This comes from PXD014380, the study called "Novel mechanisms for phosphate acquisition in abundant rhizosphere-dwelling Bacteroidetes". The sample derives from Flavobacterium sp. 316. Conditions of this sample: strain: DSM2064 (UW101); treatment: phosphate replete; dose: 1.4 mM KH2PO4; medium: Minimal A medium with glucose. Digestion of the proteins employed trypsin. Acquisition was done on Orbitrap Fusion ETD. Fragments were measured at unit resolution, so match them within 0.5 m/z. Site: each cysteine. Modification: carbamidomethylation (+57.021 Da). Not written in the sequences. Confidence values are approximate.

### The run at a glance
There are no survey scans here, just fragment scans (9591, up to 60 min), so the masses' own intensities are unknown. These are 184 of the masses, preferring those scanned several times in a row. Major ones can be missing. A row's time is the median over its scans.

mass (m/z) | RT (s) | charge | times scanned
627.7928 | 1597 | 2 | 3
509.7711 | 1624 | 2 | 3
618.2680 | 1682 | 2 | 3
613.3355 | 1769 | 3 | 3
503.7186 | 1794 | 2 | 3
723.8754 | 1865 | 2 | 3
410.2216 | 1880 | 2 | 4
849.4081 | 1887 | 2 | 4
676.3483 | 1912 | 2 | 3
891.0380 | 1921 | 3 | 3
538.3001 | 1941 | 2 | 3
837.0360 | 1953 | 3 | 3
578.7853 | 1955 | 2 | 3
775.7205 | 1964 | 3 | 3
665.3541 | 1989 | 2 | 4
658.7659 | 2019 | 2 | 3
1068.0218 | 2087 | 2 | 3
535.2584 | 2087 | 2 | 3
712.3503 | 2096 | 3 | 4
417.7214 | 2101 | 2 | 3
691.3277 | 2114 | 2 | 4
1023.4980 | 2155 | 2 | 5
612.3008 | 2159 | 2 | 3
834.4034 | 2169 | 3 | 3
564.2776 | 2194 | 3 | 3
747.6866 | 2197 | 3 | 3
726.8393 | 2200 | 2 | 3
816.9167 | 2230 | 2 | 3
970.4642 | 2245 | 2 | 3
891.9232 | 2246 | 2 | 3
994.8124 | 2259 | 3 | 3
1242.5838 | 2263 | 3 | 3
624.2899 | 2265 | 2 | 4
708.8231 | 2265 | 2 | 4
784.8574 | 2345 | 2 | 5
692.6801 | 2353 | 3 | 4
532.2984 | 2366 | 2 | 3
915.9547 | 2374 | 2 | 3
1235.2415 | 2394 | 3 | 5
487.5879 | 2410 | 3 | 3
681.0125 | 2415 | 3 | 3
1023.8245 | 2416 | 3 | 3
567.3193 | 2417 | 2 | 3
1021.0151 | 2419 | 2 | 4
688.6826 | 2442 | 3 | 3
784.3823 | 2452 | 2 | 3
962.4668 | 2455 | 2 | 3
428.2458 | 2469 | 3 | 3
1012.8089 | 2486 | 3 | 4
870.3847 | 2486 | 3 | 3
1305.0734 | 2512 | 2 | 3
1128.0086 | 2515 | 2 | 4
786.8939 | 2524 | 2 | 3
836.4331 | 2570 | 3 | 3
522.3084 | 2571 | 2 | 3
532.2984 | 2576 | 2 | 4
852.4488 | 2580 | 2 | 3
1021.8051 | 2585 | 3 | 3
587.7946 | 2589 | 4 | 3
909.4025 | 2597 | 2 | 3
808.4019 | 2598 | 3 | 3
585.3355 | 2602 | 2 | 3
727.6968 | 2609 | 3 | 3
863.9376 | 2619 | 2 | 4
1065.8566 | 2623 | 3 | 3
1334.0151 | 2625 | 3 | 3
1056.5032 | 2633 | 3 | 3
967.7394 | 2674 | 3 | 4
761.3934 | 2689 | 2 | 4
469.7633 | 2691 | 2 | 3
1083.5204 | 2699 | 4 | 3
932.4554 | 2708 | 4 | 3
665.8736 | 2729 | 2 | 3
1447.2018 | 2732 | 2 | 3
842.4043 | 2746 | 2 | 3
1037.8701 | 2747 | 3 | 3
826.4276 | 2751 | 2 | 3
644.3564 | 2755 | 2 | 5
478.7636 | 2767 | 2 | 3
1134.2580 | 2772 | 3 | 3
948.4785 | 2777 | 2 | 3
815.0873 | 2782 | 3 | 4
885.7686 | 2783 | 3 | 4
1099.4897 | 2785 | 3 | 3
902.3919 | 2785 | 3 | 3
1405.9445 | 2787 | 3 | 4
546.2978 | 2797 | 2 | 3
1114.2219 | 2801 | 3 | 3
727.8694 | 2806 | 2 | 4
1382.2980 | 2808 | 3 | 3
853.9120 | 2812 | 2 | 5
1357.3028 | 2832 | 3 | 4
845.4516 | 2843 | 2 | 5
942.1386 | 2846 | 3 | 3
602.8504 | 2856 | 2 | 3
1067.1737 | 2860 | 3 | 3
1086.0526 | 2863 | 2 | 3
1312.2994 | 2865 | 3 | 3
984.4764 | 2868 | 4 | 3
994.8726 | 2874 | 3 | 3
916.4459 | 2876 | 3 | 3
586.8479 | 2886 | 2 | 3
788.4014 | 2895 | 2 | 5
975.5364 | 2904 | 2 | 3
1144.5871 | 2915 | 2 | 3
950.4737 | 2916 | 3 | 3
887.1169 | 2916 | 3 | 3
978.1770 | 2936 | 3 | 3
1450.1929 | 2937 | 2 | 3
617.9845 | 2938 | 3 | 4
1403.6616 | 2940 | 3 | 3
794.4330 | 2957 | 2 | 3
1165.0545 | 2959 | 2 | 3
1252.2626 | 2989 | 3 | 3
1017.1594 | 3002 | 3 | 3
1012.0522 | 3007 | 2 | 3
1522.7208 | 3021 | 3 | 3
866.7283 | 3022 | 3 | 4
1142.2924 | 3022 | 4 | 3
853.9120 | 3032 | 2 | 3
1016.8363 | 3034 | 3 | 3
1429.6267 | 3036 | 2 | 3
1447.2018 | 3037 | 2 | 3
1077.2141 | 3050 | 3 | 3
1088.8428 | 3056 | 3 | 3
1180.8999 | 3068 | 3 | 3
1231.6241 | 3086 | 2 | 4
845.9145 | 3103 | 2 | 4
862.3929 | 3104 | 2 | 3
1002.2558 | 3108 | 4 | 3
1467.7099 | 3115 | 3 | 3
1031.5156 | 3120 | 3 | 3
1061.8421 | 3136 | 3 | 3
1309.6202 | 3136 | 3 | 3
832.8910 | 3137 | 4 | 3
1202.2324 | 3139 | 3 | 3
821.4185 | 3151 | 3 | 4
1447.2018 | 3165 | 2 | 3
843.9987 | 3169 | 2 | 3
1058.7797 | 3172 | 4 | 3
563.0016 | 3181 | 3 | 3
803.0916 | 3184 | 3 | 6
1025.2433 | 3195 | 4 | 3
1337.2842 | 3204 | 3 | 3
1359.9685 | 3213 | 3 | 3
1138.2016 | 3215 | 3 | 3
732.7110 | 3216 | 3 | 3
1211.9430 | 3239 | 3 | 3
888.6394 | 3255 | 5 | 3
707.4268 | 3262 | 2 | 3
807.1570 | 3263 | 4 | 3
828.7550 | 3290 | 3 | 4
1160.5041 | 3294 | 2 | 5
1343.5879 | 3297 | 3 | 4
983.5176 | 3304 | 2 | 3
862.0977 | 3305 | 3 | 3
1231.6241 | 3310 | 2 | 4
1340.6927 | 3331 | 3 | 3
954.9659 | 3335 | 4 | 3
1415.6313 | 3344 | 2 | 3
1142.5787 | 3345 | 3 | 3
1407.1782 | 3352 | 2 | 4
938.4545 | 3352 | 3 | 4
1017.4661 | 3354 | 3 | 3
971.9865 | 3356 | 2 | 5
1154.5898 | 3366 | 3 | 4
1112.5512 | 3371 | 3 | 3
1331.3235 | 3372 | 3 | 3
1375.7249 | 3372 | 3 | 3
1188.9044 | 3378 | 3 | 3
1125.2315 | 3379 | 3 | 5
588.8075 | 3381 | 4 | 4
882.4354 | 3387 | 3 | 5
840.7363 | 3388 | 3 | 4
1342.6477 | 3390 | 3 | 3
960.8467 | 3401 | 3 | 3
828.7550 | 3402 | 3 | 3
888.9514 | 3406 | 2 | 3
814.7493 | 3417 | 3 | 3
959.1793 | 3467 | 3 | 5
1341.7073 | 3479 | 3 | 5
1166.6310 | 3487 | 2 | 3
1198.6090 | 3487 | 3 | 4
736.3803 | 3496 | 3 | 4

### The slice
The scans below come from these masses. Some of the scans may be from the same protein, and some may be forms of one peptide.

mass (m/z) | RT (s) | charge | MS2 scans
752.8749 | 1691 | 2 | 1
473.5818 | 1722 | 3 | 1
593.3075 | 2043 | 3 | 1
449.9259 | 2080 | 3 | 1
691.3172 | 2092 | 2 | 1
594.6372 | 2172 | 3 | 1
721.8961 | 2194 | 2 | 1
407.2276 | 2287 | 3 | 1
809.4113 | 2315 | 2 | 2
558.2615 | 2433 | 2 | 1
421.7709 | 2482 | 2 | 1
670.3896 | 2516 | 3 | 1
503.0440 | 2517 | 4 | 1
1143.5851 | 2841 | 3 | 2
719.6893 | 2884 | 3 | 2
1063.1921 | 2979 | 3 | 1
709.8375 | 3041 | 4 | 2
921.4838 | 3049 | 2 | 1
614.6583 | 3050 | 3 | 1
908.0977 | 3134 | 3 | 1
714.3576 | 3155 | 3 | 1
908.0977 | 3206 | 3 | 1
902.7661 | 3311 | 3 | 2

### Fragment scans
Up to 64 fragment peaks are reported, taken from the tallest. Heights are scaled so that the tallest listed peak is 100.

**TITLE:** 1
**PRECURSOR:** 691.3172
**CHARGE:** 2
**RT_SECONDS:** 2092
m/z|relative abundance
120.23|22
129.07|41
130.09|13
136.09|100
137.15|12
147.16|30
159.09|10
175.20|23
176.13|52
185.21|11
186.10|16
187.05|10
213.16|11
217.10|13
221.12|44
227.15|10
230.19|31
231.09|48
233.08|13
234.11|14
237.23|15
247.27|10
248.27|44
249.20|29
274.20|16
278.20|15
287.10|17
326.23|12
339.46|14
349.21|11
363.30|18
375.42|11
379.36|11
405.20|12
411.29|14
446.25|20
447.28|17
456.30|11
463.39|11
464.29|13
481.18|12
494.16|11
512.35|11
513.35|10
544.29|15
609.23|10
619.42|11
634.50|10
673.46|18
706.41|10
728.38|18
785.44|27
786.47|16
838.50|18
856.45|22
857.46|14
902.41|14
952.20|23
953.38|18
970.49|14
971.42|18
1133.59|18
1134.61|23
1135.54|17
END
Best candidate: FTYNAGTDTYTK, 99%
Matched peaks:
129.07	y1-H2O
136.09	immonium Y
147.16	y1
221.12	a2
230.19	y2-H2O
231.09	b2-H2O
248.27	y2
249.20	b2
411.29	y3
512.35	y4
728.38	y6
785.44	y7
786.47	y7 iso1
838.50	y8-H2O
856.45	y8
857.46	y8 iso1
970.49	y9
971.42	b9
1133.59	y10
1134.61	b10
1135.54	b10 iso1

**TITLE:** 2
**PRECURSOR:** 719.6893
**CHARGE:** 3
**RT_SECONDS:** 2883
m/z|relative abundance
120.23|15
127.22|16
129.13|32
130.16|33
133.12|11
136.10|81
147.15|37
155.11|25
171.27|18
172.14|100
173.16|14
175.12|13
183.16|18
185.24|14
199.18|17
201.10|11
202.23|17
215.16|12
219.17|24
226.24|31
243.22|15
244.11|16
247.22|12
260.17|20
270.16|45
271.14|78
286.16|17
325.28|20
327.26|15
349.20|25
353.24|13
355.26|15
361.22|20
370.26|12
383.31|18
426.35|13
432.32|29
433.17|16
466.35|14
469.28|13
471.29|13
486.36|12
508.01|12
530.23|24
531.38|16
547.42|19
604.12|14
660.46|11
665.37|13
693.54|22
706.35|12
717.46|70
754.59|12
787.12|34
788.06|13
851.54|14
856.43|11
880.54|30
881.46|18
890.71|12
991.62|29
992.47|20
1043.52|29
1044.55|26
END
Best candidate: no peptide assigned

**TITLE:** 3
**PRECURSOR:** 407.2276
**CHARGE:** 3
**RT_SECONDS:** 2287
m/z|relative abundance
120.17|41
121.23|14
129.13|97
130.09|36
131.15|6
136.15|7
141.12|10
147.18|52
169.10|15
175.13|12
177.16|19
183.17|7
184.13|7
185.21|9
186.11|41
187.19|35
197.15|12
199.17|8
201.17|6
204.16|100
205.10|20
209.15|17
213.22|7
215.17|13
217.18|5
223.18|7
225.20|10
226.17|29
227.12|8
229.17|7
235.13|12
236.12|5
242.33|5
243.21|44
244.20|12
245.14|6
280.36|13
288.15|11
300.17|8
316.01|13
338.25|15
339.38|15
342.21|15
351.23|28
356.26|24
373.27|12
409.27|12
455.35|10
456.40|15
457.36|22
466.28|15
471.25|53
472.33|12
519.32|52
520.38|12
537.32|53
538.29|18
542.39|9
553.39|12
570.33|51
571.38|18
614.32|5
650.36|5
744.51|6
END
Best candidate: NKIDVIEGFGK, 99%
Matched peaks:
120.17	immonium F
129.13	y1-H2O
147.18	y1
186.11	y2-H2O
204.16	y2
215.17	a2
225.20	b2-H2O
226.17	b2-NH3
243.21	b2
338.25	b3-H2O
342.21	b6 2+
351.23	y3
356.26	b3
471.25	b4
472.33	b4 iso1
537.32	y5 or b10 2+
553.39	y10 2+
570.33	b5
571.38	b5 iso1
650.36	y6

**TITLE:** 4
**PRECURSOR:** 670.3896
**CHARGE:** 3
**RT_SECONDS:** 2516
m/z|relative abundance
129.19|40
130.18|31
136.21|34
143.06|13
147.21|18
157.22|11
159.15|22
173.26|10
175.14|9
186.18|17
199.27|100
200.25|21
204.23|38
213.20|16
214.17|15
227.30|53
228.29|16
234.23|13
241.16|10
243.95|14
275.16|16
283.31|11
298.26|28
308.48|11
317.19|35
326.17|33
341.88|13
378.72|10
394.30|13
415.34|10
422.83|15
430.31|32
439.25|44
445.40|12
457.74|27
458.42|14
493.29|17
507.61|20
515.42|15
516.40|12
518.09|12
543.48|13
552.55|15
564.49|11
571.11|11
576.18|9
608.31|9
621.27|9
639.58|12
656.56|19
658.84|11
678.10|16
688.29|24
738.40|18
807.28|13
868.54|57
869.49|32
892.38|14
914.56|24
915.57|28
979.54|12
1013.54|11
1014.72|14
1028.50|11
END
Best candidate: LLAVHHENVQPDILILGK, 99%
Matched peaks:
129.19	y1-H2O
147.21	y1
159.15	y3 2+
186.18	y2-H2O
199.27	a2
204.23	y2
227.30	b2
298.26	b3
317.19	y3
430.31	y4
507.61	b9 2+
543.48	y5
656.56	y6
738.40	y13 2+
807.28	y14 2+
868.54	y8
869.49	y8 iso1
892.38	y16 2+
914.56	b8
1013.54	b9

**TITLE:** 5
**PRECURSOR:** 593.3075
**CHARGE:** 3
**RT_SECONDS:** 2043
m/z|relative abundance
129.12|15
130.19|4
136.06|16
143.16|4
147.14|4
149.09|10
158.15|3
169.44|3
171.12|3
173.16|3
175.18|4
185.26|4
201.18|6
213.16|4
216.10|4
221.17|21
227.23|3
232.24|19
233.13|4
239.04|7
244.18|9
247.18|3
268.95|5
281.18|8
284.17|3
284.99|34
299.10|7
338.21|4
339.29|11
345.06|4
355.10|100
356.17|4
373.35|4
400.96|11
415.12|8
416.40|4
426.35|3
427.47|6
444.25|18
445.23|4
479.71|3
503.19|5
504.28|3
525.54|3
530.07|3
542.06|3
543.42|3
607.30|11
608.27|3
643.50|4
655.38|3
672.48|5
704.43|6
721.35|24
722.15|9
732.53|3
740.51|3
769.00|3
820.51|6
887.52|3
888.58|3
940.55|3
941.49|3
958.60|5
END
Best candidate: KTITVETNAVNYPDGR, 99%
Matched peaks:
136.06	immonium Y
175.18	y1
213.16	b2-NH3
232.24	y2
444.25	y4 or b4
543.42	b5
607.30	y5
608.27	y5 iso1
655.38	b6-NH3
672.48	b6
721.35	y6
722.15	y6 iso1
820.51	y7
887.52	b8
958.60	b9

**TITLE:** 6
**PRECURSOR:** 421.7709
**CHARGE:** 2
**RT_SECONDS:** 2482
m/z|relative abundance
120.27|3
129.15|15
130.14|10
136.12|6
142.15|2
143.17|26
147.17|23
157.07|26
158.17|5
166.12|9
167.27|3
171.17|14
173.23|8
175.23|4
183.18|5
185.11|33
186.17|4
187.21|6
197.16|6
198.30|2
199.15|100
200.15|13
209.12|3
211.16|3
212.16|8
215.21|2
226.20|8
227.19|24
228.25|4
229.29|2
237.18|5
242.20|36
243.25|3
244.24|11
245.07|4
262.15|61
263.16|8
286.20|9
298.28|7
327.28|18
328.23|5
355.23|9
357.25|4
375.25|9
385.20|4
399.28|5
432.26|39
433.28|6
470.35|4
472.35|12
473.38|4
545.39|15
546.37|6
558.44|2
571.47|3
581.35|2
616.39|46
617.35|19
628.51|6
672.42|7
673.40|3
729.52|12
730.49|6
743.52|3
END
Best candidate: LIALGIDK, 99%
Matched peaks:
129.15	y1-H2O
147.17	y1
199.15	a2
209.12	b2-H2O
227.19	b2
244.24	y2-H2O
262.15	y2
298.28	b3
357.25	y3-H2O
375.25	y3
432.26	y4
433.28	y4 iso1
545.39	y5
546.37	y5 iso1
581.35	b6
616.39	y6
617.35	y6 iso1
729.52	y7
730.49	y7 iso1

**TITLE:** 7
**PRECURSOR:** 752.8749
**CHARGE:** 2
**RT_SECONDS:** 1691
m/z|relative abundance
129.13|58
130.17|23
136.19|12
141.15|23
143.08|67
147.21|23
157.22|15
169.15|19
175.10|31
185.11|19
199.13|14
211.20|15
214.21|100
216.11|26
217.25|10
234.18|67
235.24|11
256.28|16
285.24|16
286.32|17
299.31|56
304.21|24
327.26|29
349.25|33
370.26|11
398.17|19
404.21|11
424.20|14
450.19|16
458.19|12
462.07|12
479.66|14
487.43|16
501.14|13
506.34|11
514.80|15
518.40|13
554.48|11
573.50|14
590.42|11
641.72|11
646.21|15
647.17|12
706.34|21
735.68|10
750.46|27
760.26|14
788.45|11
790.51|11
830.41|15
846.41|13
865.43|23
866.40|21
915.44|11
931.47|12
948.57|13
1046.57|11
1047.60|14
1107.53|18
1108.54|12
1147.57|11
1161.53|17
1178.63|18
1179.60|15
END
Best candidate: AAALANKDCGALDSK, 99%
Matched peaks:
129.13	y1-H2O
143.08	b2
147.21	y1
214.21	b3
234.18	y2
299.31	a4
327.26	b4
349.25	y3
370.26	a5
398.17	b5
554.48	y10 2+
590.42	y6
750.46	y7
865.43	y8
915.44	b9
1107.53	y10
1108.54	y10 iso1
1161.53	y11-NH3
1178.63	y11
1179.60	y11 iso1

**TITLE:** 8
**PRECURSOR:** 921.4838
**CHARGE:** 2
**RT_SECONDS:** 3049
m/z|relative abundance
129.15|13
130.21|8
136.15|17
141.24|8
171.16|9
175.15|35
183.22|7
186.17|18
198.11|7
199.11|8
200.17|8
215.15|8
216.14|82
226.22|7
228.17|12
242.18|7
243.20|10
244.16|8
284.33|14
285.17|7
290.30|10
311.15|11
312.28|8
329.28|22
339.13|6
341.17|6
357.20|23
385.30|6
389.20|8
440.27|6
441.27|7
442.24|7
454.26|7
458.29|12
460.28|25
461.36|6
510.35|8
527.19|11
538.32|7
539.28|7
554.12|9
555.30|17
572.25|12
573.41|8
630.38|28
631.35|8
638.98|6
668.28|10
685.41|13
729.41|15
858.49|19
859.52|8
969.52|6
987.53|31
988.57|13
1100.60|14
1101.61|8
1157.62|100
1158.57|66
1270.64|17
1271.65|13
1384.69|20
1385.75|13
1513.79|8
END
Best candidate: TNIENIGLEEVGIAVDR, 99%
Matched peaks:
175.15	y1
198.11	b2-H2O
199.11	b2-NH3
216.14	b2
290.30	y2
311.15	b3-H2O
329.28	b3
389.20	y3
440.27	b4-H2O
441.27	b4-NH3
458.29	b4
460.28	y4
461.36	y4 iso1
555.30	b5-NH3 or y5-H2O
572.25	b5
630.38	y6
631.35	y6 iso1
668.28	b6-NH3
685.41	b6
729.41	y7
858.49	y8
859.52	y8 iso1
969.52	y9-H2O
987.53	y9
988.57	y9 iso1
1100.60	y10
1101.61	y10 iso1
1157.62	y11
1158.57	y11 iso1
1270.64	y12
1271.65	y12 iso1
1384.69	y13
1385.75	y13 iso1
1513.79	y14

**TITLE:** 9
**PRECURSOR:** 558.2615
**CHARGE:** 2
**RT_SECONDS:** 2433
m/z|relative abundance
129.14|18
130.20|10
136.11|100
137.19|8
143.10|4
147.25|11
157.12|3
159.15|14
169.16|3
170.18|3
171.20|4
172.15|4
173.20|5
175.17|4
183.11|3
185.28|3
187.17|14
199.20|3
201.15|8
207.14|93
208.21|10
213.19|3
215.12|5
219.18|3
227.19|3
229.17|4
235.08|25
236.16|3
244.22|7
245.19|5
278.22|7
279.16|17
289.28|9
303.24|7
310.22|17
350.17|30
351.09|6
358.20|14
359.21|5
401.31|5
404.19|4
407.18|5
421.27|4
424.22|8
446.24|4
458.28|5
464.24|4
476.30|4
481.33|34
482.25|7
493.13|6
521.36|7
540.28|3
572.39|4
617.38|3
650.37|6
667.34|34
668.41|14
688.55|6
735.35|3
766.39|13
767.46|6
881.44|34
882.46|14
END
Best candidate: unassigned

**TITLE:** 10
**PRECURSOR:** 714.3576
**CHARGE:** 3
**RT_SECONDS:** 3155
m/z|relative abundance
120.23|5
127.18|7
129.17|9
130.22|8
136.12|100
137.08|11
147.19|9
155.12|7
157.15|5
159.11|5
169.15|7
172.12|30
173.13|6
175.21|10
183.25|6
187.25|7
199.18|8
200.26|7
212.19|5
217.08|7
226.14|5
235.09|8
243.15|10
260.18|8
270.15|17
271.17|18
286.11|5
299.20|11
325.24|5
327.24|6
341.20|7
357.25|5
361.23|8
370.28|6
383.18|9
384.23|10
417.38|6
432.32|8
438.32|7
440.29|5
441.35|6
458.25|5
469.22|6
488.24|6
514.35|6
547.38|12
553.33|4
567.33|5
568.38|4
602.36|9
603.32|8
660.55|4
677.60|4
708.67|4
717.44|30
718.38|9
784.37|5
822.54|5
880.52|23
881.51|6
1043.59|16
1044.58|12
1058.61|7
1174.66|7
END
Best candidate: unidentified

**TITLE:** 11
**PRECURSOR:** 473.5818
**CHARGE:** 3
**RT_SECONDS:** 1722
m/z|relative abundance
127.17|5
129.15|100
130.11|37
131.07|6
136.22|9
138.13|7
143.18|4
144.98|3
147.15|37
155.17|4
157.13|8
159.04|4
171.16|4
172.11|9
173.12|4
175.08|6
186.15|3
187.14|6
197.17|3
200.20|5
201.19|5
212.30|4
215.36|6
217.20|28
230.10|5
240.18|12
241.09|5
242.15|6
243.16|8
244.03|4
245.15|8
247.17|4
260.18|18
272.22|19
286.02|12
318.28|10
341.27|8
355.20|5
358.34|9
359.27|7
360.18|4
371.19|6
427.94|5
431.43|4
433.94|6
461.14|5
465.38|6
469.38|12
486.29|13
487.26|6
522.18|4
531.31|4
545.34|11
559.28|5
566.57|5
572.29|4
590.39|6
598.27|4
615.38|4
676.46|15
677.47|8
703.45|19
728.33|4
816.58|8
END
Best candidate: KQNDEKMDAVLK, 99%
Matched peaks:
129.15	y1-H2O or b2 2+
147.15	y1
240.18	b2-NH3
243.16	y2-NH3
260.18	y2
341.27	y3-H2O
371.19	b3
486.29	b4
487.26	b4 iso1
545.34	y5
598.27	b5-NH3
615.38	b5
676.46	y6
677.47	y6 iso1

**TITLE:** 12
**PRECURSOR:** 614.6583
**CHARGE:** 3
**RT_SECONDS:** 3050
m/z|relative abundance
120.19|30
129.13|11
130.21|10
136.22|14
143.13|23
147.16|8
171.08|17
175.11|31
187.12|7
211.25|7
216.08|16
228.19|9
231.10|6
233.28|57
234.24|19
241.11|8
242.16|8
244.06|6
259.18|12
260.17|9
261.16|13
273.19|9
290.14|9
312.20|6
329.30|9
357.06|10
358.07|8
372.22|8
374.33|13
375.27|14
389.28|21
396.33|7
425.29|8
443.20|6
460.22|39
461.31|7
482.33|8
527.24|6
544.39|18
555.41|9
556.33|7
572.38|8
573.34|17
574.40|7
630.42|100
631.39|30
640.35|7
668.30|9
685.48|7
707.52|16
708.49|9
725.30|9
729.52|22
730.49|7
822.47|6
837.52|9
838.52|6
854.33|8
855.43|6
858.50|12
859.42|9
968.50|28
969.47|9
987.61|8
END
Same neutral mass as scan 8, at another charge and at about the same time. Recurring here: scan 8's y1, y2, y3, y4, y6, y7, y8 and y9.
Best candidate: TNIENIGLEEVGIAVDR, 99%
Matched peaks:
175.11	y1
216.08	b2
290.14	y2
312.20	b3-NH3
329.30	b3
372.22	y3-NH3
389.28	y3
443.20	y4-NH3
460.22	y4
461.31	y4 iso1
572.38	b5
573.34	y5
574.40	y5 iso1
630.42	y6
631.39	y6 iso1
668.30	b6-NH3
685.48	b6
725.30	b7-NH3
729.52	y7
730.49	y7 iso1
858.50	y8
987.61	y9

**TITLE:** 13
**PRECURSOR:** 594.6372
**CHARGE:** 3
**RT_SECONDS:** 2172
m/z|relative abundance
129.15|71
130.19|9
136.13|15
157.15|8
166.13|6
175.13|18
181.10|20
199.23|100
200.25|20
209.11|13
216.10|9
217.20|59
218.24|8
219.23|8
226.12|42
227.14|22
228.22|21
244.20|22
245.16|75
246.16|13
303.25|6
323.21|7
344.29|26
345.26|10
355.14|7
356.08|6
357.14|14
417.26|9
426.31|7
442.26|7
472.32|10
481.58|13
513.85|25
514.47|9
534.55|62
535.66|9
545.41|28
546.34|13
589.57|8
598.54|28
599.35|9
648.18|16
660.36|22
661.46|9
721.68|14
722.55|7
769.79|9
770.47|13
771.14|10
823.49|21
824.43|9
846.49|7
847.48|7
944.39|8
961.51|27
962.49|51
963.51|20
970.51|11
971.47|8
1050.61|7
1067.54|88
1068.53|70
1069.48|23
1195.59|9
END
Best candidate: unassigned

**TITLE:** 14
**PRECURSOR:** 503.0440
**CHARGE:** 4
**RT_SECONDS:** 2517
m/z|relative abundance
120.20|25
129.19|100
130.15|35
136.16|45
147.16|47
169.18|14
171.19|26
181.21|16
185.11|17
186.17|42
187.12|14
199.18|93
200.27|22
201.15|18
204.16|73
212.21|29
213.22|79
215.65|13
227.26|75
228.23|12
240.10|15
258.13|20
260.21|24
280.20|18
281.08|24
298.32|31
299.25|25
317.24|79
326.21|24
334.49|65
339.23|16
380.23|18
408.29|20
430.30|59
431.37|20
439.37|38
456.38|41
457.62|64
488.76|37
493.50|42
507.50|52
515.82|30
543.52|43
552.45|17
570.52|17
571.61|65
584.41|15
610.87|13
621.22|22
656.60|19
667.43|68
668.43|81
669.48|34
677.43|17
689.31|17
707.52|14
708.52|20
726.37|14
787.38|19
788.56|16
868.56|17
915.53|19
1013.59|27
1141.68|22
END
The same neutral mass as scan 4, at another charge and at about the same time. The peaks in common include scan 4's b9 2+, y1, y2, y3, y4, y5, y6 and y8.
Best candidate: LLAVHHENVQPDILILGK, 99%
Matched peaks:
129.19	y1-H2O
147.16	y1
186.17	y2-H2O
199.18	a2
204.16	y2
215.65	y4 2+
227.26	b2
280.20	b3-H2O
298.32	b3
317.24	y3
430.30	y4
431.37	y4 iso1
507.50	b9 2+
543.52	y5
571.61	b10 2+ or y15 3+
610.87	b11-H2O 2+
656.60	y6
668.43	b12-H2O 2+
677.43	b12 2+
868.56	y8
1013.59	b9
1141.68	b10

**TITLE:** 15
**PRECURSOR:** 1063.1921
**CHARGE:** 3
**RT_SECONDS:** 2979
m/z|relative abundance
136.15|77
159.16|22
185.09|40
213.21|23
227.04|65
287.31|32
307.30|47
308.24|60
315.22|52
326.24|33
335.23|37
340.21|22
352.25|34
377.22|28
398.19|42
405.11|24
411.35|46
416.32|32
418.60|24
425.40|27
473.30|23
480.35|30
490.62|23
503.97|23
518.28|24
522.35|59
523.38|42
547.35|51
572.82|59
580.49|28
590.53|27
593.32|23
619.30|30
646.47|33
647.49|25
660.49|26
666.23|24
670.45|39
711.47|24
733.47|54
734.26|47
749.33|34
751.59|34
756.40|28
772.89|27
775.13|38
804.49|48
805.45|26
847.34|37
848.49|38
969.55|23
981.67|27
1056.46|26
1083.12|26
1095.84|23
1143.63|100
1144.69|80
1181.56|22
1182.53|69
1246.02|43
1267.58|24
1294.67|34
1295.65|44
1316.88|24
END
Best candidate: GLHVEPIDYGNVPGCTYATPEIASVGLTEK, 90%
Matched peaks:
136.15	immonium Y
308.24	b3
377.22	y3
473.30	y4-NH3
518.28	b5-H2O
547.35	y5
646.47	y6
733.47	y7
804.49	y8
805.45	y8 iso1
1143.63	y11
1144.69	y11 iso1
1294.67	b12

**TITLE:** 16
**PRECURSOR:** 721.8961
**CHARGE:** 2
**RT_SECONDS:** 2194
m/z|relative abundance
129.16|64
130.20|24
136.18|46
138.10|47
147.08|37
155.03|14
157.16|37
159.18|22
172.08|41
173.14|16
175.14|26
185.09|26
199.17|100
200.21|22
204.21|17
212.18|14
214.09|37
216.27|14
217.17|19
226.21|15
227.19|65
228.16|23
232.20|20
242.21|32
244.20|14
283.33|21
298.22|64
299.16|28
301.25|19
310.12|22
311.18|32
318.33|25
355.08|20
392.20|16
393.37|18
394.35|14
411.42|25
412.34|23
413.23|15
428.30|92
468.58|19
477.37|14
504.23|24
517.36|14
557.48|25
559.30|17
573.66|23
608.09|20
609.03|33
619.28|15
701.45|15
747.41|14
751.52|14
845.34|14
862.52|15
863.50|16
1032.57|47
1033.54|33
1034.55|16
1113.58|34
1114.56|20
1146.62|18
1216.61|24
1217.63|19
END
Relative to scan 6, this peptide measures about 600.25 Da heavier. Recurring here: that scan's b2, b3 and y1. Moved by the same mass: scan 6's y2 to 862.52 (y8 here), y4 to 1032.57 (y10 here), y6 to 1216.61 (y12 here).
Best candidate: LIALGIDKDGENGK, 99%
Matched peaks:
129.16	y1-H2O
147.08	y1
199.17	a2
204.21	y2
227.19	b2
298.22	b3
318.33	y3
393.37	b4-H2O
411.42	b4
504.23	y5
609.03	y12 2+
619.28	y6
747.41	y7
845.34	y8-NH3
862.52	y8
1032.57	y10
1033.54	y10 iso1
1216.61	y12
1217.63	y12 iso1

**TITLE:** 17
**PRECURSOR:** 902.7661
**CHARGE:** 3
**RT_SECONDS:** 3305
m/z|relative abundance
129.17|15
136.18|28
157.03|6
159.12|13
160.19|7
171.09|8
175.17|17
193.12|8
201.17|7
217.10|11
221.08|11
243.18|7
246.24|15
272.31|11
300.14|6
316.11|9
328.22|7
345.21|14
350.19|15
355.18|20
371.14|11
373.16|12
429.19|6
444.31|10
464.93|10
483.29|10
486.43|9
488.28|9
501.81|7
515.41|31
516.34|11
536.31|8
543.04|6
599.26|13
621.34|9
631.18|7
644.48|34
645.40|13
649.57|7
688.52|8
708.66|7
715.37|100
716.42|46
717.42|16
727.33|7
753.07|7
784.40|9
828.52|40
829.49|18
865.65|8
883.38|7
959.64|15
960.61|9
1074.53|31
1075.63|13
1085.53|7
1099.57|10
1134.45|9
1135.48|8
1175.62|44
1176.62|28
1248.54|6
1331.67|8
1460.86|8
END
Best candidate: YGEWLGCHMIGAGVTDMIAEAVVAR, 99%
Matched peaks:
136.18	immonium Y
159.12	immonium W
175.17	y1
193.12	a2
221.08	b2
246.24	y2
328.22	y3-NH3
345.21	y3
350.19	b3
444.31	y4
515.41	y5
516.34	y5 iso1
536.31	b4
621.34	a5
644.48	y6
645.40	y6 iso1
688.52	b12 2+
715.37	y7
716.42	y7 iso1
828.52	y8
829.49	y8 iso1
865.65	b16-H2O 2+
959.64	y9
960.61	y9 iso1
1074.53	y10
1075.63	y10 iso1
1134.45	b9
1135.48	b9 iso1
1175.62	y11
1176.62	y11 iso1
1331.67	y13

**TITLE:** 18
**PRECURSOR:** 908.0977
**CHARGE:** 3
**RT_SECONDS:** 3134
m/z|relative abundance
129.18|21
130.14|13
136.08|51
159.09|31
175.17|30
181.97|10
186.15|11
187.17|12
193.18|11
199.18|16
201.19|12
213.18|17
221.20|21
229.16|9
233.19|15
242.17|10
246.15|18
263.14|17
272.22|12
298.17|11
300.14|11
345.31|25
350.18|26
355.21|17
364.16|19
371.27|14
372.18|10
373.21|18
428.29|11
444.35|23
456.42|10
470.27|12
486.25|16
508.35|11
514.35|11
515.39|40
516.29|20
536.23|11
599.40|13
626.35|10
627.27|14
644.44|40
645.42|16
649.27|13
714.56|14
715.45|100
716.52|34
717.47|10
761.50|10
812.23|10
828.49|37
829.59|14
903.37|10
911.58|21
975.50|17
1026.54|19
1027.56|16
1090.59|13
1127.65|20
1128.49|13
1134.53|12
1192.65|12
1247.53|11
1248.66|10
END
Compared with scan 17, this peptide measures about 15.99 Da heavier. The peaks in common include scan 17's y1, y2, y3, y4, y5, y6, y7 and y8. Shifted by that mass: that scan's y10 to 1090.59.
Best candidate: YGEWLGCHMIGAGVTDM[+15.9949]IAEAVVAR, 99%
Matched peaks:
136.08	immonium Y
159.09	immonium W
175.17	y1
193.18	a2
221.20	b2
229.16	y2-NH3
246.15	y2
345.31	y3
350.18	b3
444.35	y4
515.39	y5
536.23	b4
644.44	y6
645.42	y6 iso1
649.27	b5
715.45	y7
716.52	y7 iso1
828.49	y8
829.59	y8 iso1
975.50	y9 or a8
1090.59	y10
1134.53	b9
1247.53	b10
1248.66	b10 iso1

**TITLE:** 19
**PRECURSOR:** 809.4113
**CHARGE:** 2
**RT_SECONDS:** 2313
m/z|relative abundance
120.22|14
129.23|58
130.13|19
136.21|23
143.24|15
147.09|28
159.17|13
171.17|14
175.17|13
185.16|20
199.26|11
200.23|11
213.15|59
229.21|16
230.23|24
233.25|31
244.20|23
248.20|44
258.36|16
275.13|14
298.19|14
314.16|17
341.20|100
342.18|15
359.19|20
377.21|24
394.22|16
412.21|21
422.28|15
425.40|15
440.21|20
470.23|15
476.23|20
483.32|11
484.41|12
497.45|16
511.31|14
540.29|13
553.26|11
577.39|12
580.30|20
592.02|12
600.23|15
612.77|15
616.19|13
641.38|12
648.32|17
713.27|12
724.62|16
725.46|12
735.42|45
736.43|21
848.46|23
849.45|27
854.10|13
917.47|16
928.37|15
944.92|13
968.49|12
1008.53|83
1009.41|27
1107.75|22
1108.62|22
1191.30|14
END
Best candidate: no confident match

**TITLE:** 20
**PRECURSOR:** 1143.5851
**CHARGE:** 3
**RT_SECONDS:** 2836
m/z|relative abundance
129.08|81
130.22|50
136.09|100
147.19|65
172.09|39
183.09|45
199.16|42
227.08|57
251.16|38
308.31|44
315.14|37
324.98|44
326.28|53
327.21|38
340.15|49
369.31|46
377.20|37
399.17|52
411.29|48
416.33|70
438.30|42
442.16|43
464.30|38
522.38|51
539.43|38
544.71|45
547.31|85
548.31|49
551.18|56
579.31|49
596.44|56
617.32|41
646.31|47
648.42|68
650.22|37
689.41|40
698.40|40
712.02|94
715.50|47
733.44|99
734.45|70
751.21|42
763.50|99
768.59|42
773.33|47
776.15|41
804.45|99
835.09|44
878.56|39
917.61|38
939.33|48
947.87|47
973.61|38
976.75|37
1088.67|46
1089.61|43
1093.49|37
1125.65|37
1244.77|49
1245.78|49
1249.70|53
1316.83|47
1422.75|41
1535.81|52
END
Compared with scan 15, the neutral mass is about 241.18 Da heavier. Recurring here: that scan's y3, y5, y6, y7 and y8. Moved by the same mass: that scan's b12 to 1535.81 (b14 here).
Best candidate: IKGLHVEPIDYGNVPGCTYATPEIASVGLTEK, 90%
Matched peaks:
129.08	y1-H2O
136.09	immonium Y
147.19	y1
377.20	y3
547.31	y5
646.31	y6
648.42	b6
733.44	y7
768.59	b14 2+
804.45	y8
917.61	y9
947.87	y18 2+
1093.49	b20 2+
1244.77	y12
1535.81	b14

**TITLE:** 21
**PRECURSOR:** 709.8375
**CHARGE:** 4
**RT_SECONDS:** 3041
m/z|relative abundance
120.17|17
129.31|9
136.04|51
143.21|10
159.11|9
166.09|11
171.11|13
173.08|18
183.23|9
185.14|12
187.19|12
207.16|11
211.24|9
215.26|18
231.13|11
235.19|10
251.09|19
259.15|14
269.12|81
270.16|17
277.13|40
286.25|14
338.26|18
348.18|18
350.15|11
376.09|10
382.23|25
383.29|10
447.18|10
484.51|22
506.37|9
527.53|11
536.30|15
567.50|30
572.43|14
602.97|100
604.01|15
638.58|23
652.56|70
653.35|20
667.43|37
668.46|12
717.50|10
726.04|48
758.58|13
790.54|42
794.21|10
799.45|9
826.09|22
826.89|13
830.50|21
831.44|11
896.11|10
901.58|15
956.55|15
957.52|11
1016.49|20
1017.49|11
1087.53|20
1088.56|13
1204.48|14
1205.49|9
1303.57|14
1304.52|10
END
Best candidate: SIHPHPTM[+15.9949]SEAVM[+15.9949]EAVADAYGEVIHL, 99%
Matched peaks:
136.04	immonium Y
173.08	a2
251.09	y2-H2O
269.12	y2
338.26	b3
382.23	y3
484.51	b13 3+
527.53	b14 3+
567.50	b10 2+
572.43	b5
602.97	b11 2+
652.56	b12 2+
667.43	y6
668.46	y6 iso1
726.04	b13 2+
790.54	b14 2+
826.09	b15 2+
830.50	y7
831.44	y7 iso1
901.58	y8
1016.49	y9
1017.49	y9 iso1
1087.53	y10
1088.56	y10 iso1
1204.48	b11
1205.49	b11 iso1
1303.57	b12
1304.52	b12 iso1

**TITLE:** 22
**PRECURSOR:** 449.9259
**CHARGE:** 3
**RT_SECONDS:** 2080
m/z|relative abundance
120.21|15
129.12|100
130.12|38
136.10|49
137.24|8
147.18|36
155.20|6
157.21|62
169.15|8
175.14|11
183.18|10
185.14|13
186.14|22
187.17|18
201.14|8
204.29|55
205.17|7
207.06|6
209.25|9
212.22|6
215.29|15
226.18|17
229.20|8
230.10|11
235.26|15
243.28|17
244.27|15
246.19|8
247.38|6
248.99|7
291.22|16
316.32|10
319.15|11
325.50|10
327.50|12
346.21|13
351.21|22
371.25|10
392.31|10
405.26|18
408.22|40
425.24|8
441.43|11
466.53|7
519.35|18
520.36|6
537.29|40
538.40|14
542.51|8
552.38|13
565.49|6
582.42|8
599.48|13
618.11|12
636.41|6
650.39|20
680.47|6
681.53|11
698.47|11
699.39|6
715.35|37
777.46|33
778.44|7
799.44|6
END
Compared with scan 3, the neutral mass is about 128.09 Da heavier. Recurring here: scan 3's y1, y2, y3 and y6. Shifted by that mass: scan 3's b2 to 371.25 (b3 here), b4 to 599.48 (b5 here), b5 to 698.47 (b6 here).
Best candidate: KNKIDVIEGFGK, 99%
Matched peaks:
120.21	immonium F
129.12	y1-H2O
147.18	y1
186.14	y2-H2O or b3 2+
204.29	y2
226.18	b2-NH3
243.28	b2
351.21	y3
371.25	b3
408.22	y4
537.29	y5
538.40	y5 iso1
599.48	b5
650.39	y6
680.47	b6-H2O
698.47	b6
699.39	b6 iso1

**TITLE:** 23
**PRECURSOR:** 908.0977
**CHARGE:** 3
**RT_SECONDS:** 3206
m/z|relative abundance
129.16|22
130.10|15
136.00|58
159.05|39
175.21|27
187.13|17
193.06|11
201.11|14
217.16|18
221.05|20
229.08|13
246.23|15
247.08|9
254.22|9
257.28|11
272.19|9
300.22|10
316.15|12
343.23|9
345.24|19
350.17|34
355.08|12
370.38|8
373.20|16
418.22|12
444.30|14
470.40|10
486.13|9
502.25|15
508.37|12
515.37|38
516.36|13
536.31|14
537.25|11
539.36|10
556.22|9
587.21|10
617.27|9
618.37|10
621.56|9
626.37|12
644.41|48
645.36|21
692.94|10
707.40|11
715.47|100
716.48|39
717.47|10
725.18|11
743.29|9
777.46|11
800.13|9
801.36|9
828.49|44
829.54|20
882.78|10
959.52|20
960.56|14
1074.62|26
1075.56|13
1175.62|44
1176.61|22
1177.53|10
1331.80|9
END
The same precursor as scan 18. A modification may sit on another residue here, which would move the fragments between the two sites. Shared peaks include that scan's y1, y2, y3, y4, y5, y6, y7 and y8.
Best candidate: YGEWLGCHM[+15.9949]IGAGVTDMIAEAVVAR, 99%
Matched peaks:
136.00	immonium Y
159.05	immonium W
175.21	y1
193.06	a2
221.05	b2
246.23	y2
345.24	y3
350.17	b3
444.30	y4
502.25	b8 2+
515.37	y5
516.36	y5 iso1
536.31	b4
626.37	y6-H2O
644.41	y6
645.36	y6 iso1
692.94	y14-H2O 2+
715.47	y7
716.48	y7 iso1
725.18	b13 2+
828.49	y8
829.54	y8 iso1
959.52	y9
960.56	y9 iso1
1074.62	y10
1075.56	y10 iso1
1175.62	y11
1176.61	y11 iso1
1331.80	y13

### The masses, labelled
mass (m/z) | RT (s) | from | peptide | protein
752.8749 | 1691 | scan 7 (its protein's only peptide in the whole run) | AAALANKDCGALDSK | Aspartate ammonia-lyase (A0A444W0C2) (rests on one peptide)
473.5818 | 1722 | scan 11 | KQNDEKMDAVLK | DUF541 domain-containing protein (A0ABY0M824)
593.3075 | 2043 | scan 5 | KTITVETNAVNYPDGR | DUF1573 domain containing protein (A0A444VY44)
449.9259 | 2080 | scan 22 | KNKIDVIEGFGK | lpd
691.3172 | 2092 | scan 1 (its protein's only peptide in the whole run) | FTYNAGTDTYTK | treZ (rests on one peptide)
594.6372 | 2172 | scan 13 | unassigned | -
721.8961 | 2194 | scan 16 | LIALGIDKDGENGK | Internalin-related protein (A0A444W2A2)
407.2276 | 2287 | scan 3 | NKIDVIEGFGK | lpd
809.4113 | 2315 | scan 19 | unassigned | -
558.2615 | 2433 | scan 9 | unassigned | -
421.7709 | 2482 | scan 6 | LIALGIDK | Internalin-related protein (A0A444W2A2)
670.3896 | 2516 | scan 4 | LLAVHHENVQPDILILGK | a variant or close relative of ornithine aminotransferase (A0ABY0LT65)
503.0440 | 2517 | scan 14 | LLAVHHENVQPDILILGK | a variant or close relative of ornithine aminotransferase (A0ABY0LT65)
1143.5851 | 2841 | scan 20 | IKGLHVEPIDYGNVPGCTYATPEIASVGLTEK | lpd
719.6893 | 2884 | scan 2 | unassigned | -
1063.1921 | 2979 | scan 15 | GLHVEPIDYGNVPGCTYATPEIASVGLTEK | lpd
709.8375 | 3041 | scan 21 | SIHPHPTM[+15.9949]SEAVM[+15.9949]EAVADAYGEVIHL | lpd
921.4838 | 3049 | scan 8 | TNIENIGLEEVGIAVDR | lpd
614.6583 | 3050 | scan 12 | TNIENIGLEEVGIAVDR | lpd
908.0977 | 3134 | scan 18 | YGEWLGCHMIGAGVTDM[+15.9949]IAEAVVAR | lpd
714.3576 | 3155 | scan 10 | unassigned | -
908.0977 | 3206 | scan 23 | YGEWLGCHM[+15.9949]IGAGVTDMIAEAVVAR | lpd
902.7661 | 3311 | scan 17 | YGEWLGCHMIGAGVTDMIAEAVVAR | lpd

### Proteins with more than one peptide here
- Scans 3, 8, 12, 15, 17, 18, 20, 21, 22 and 23: 7 peptides of Dihydrolipoyl dehydrogenase (lpd, A0AAC9GJ50, Flavobacterium anhuiense). These scans cover residues 102-113, 271-287, 330-361, 401-425 and 437-462 of its 462 residues.
- Scans 6 and 16: 2 peptides of Internalin-related protein (NU08_0787, A0A444W2A2, Flavobacterium anhuiense). These scans cover residues 1037-1050 of its 1468 residues.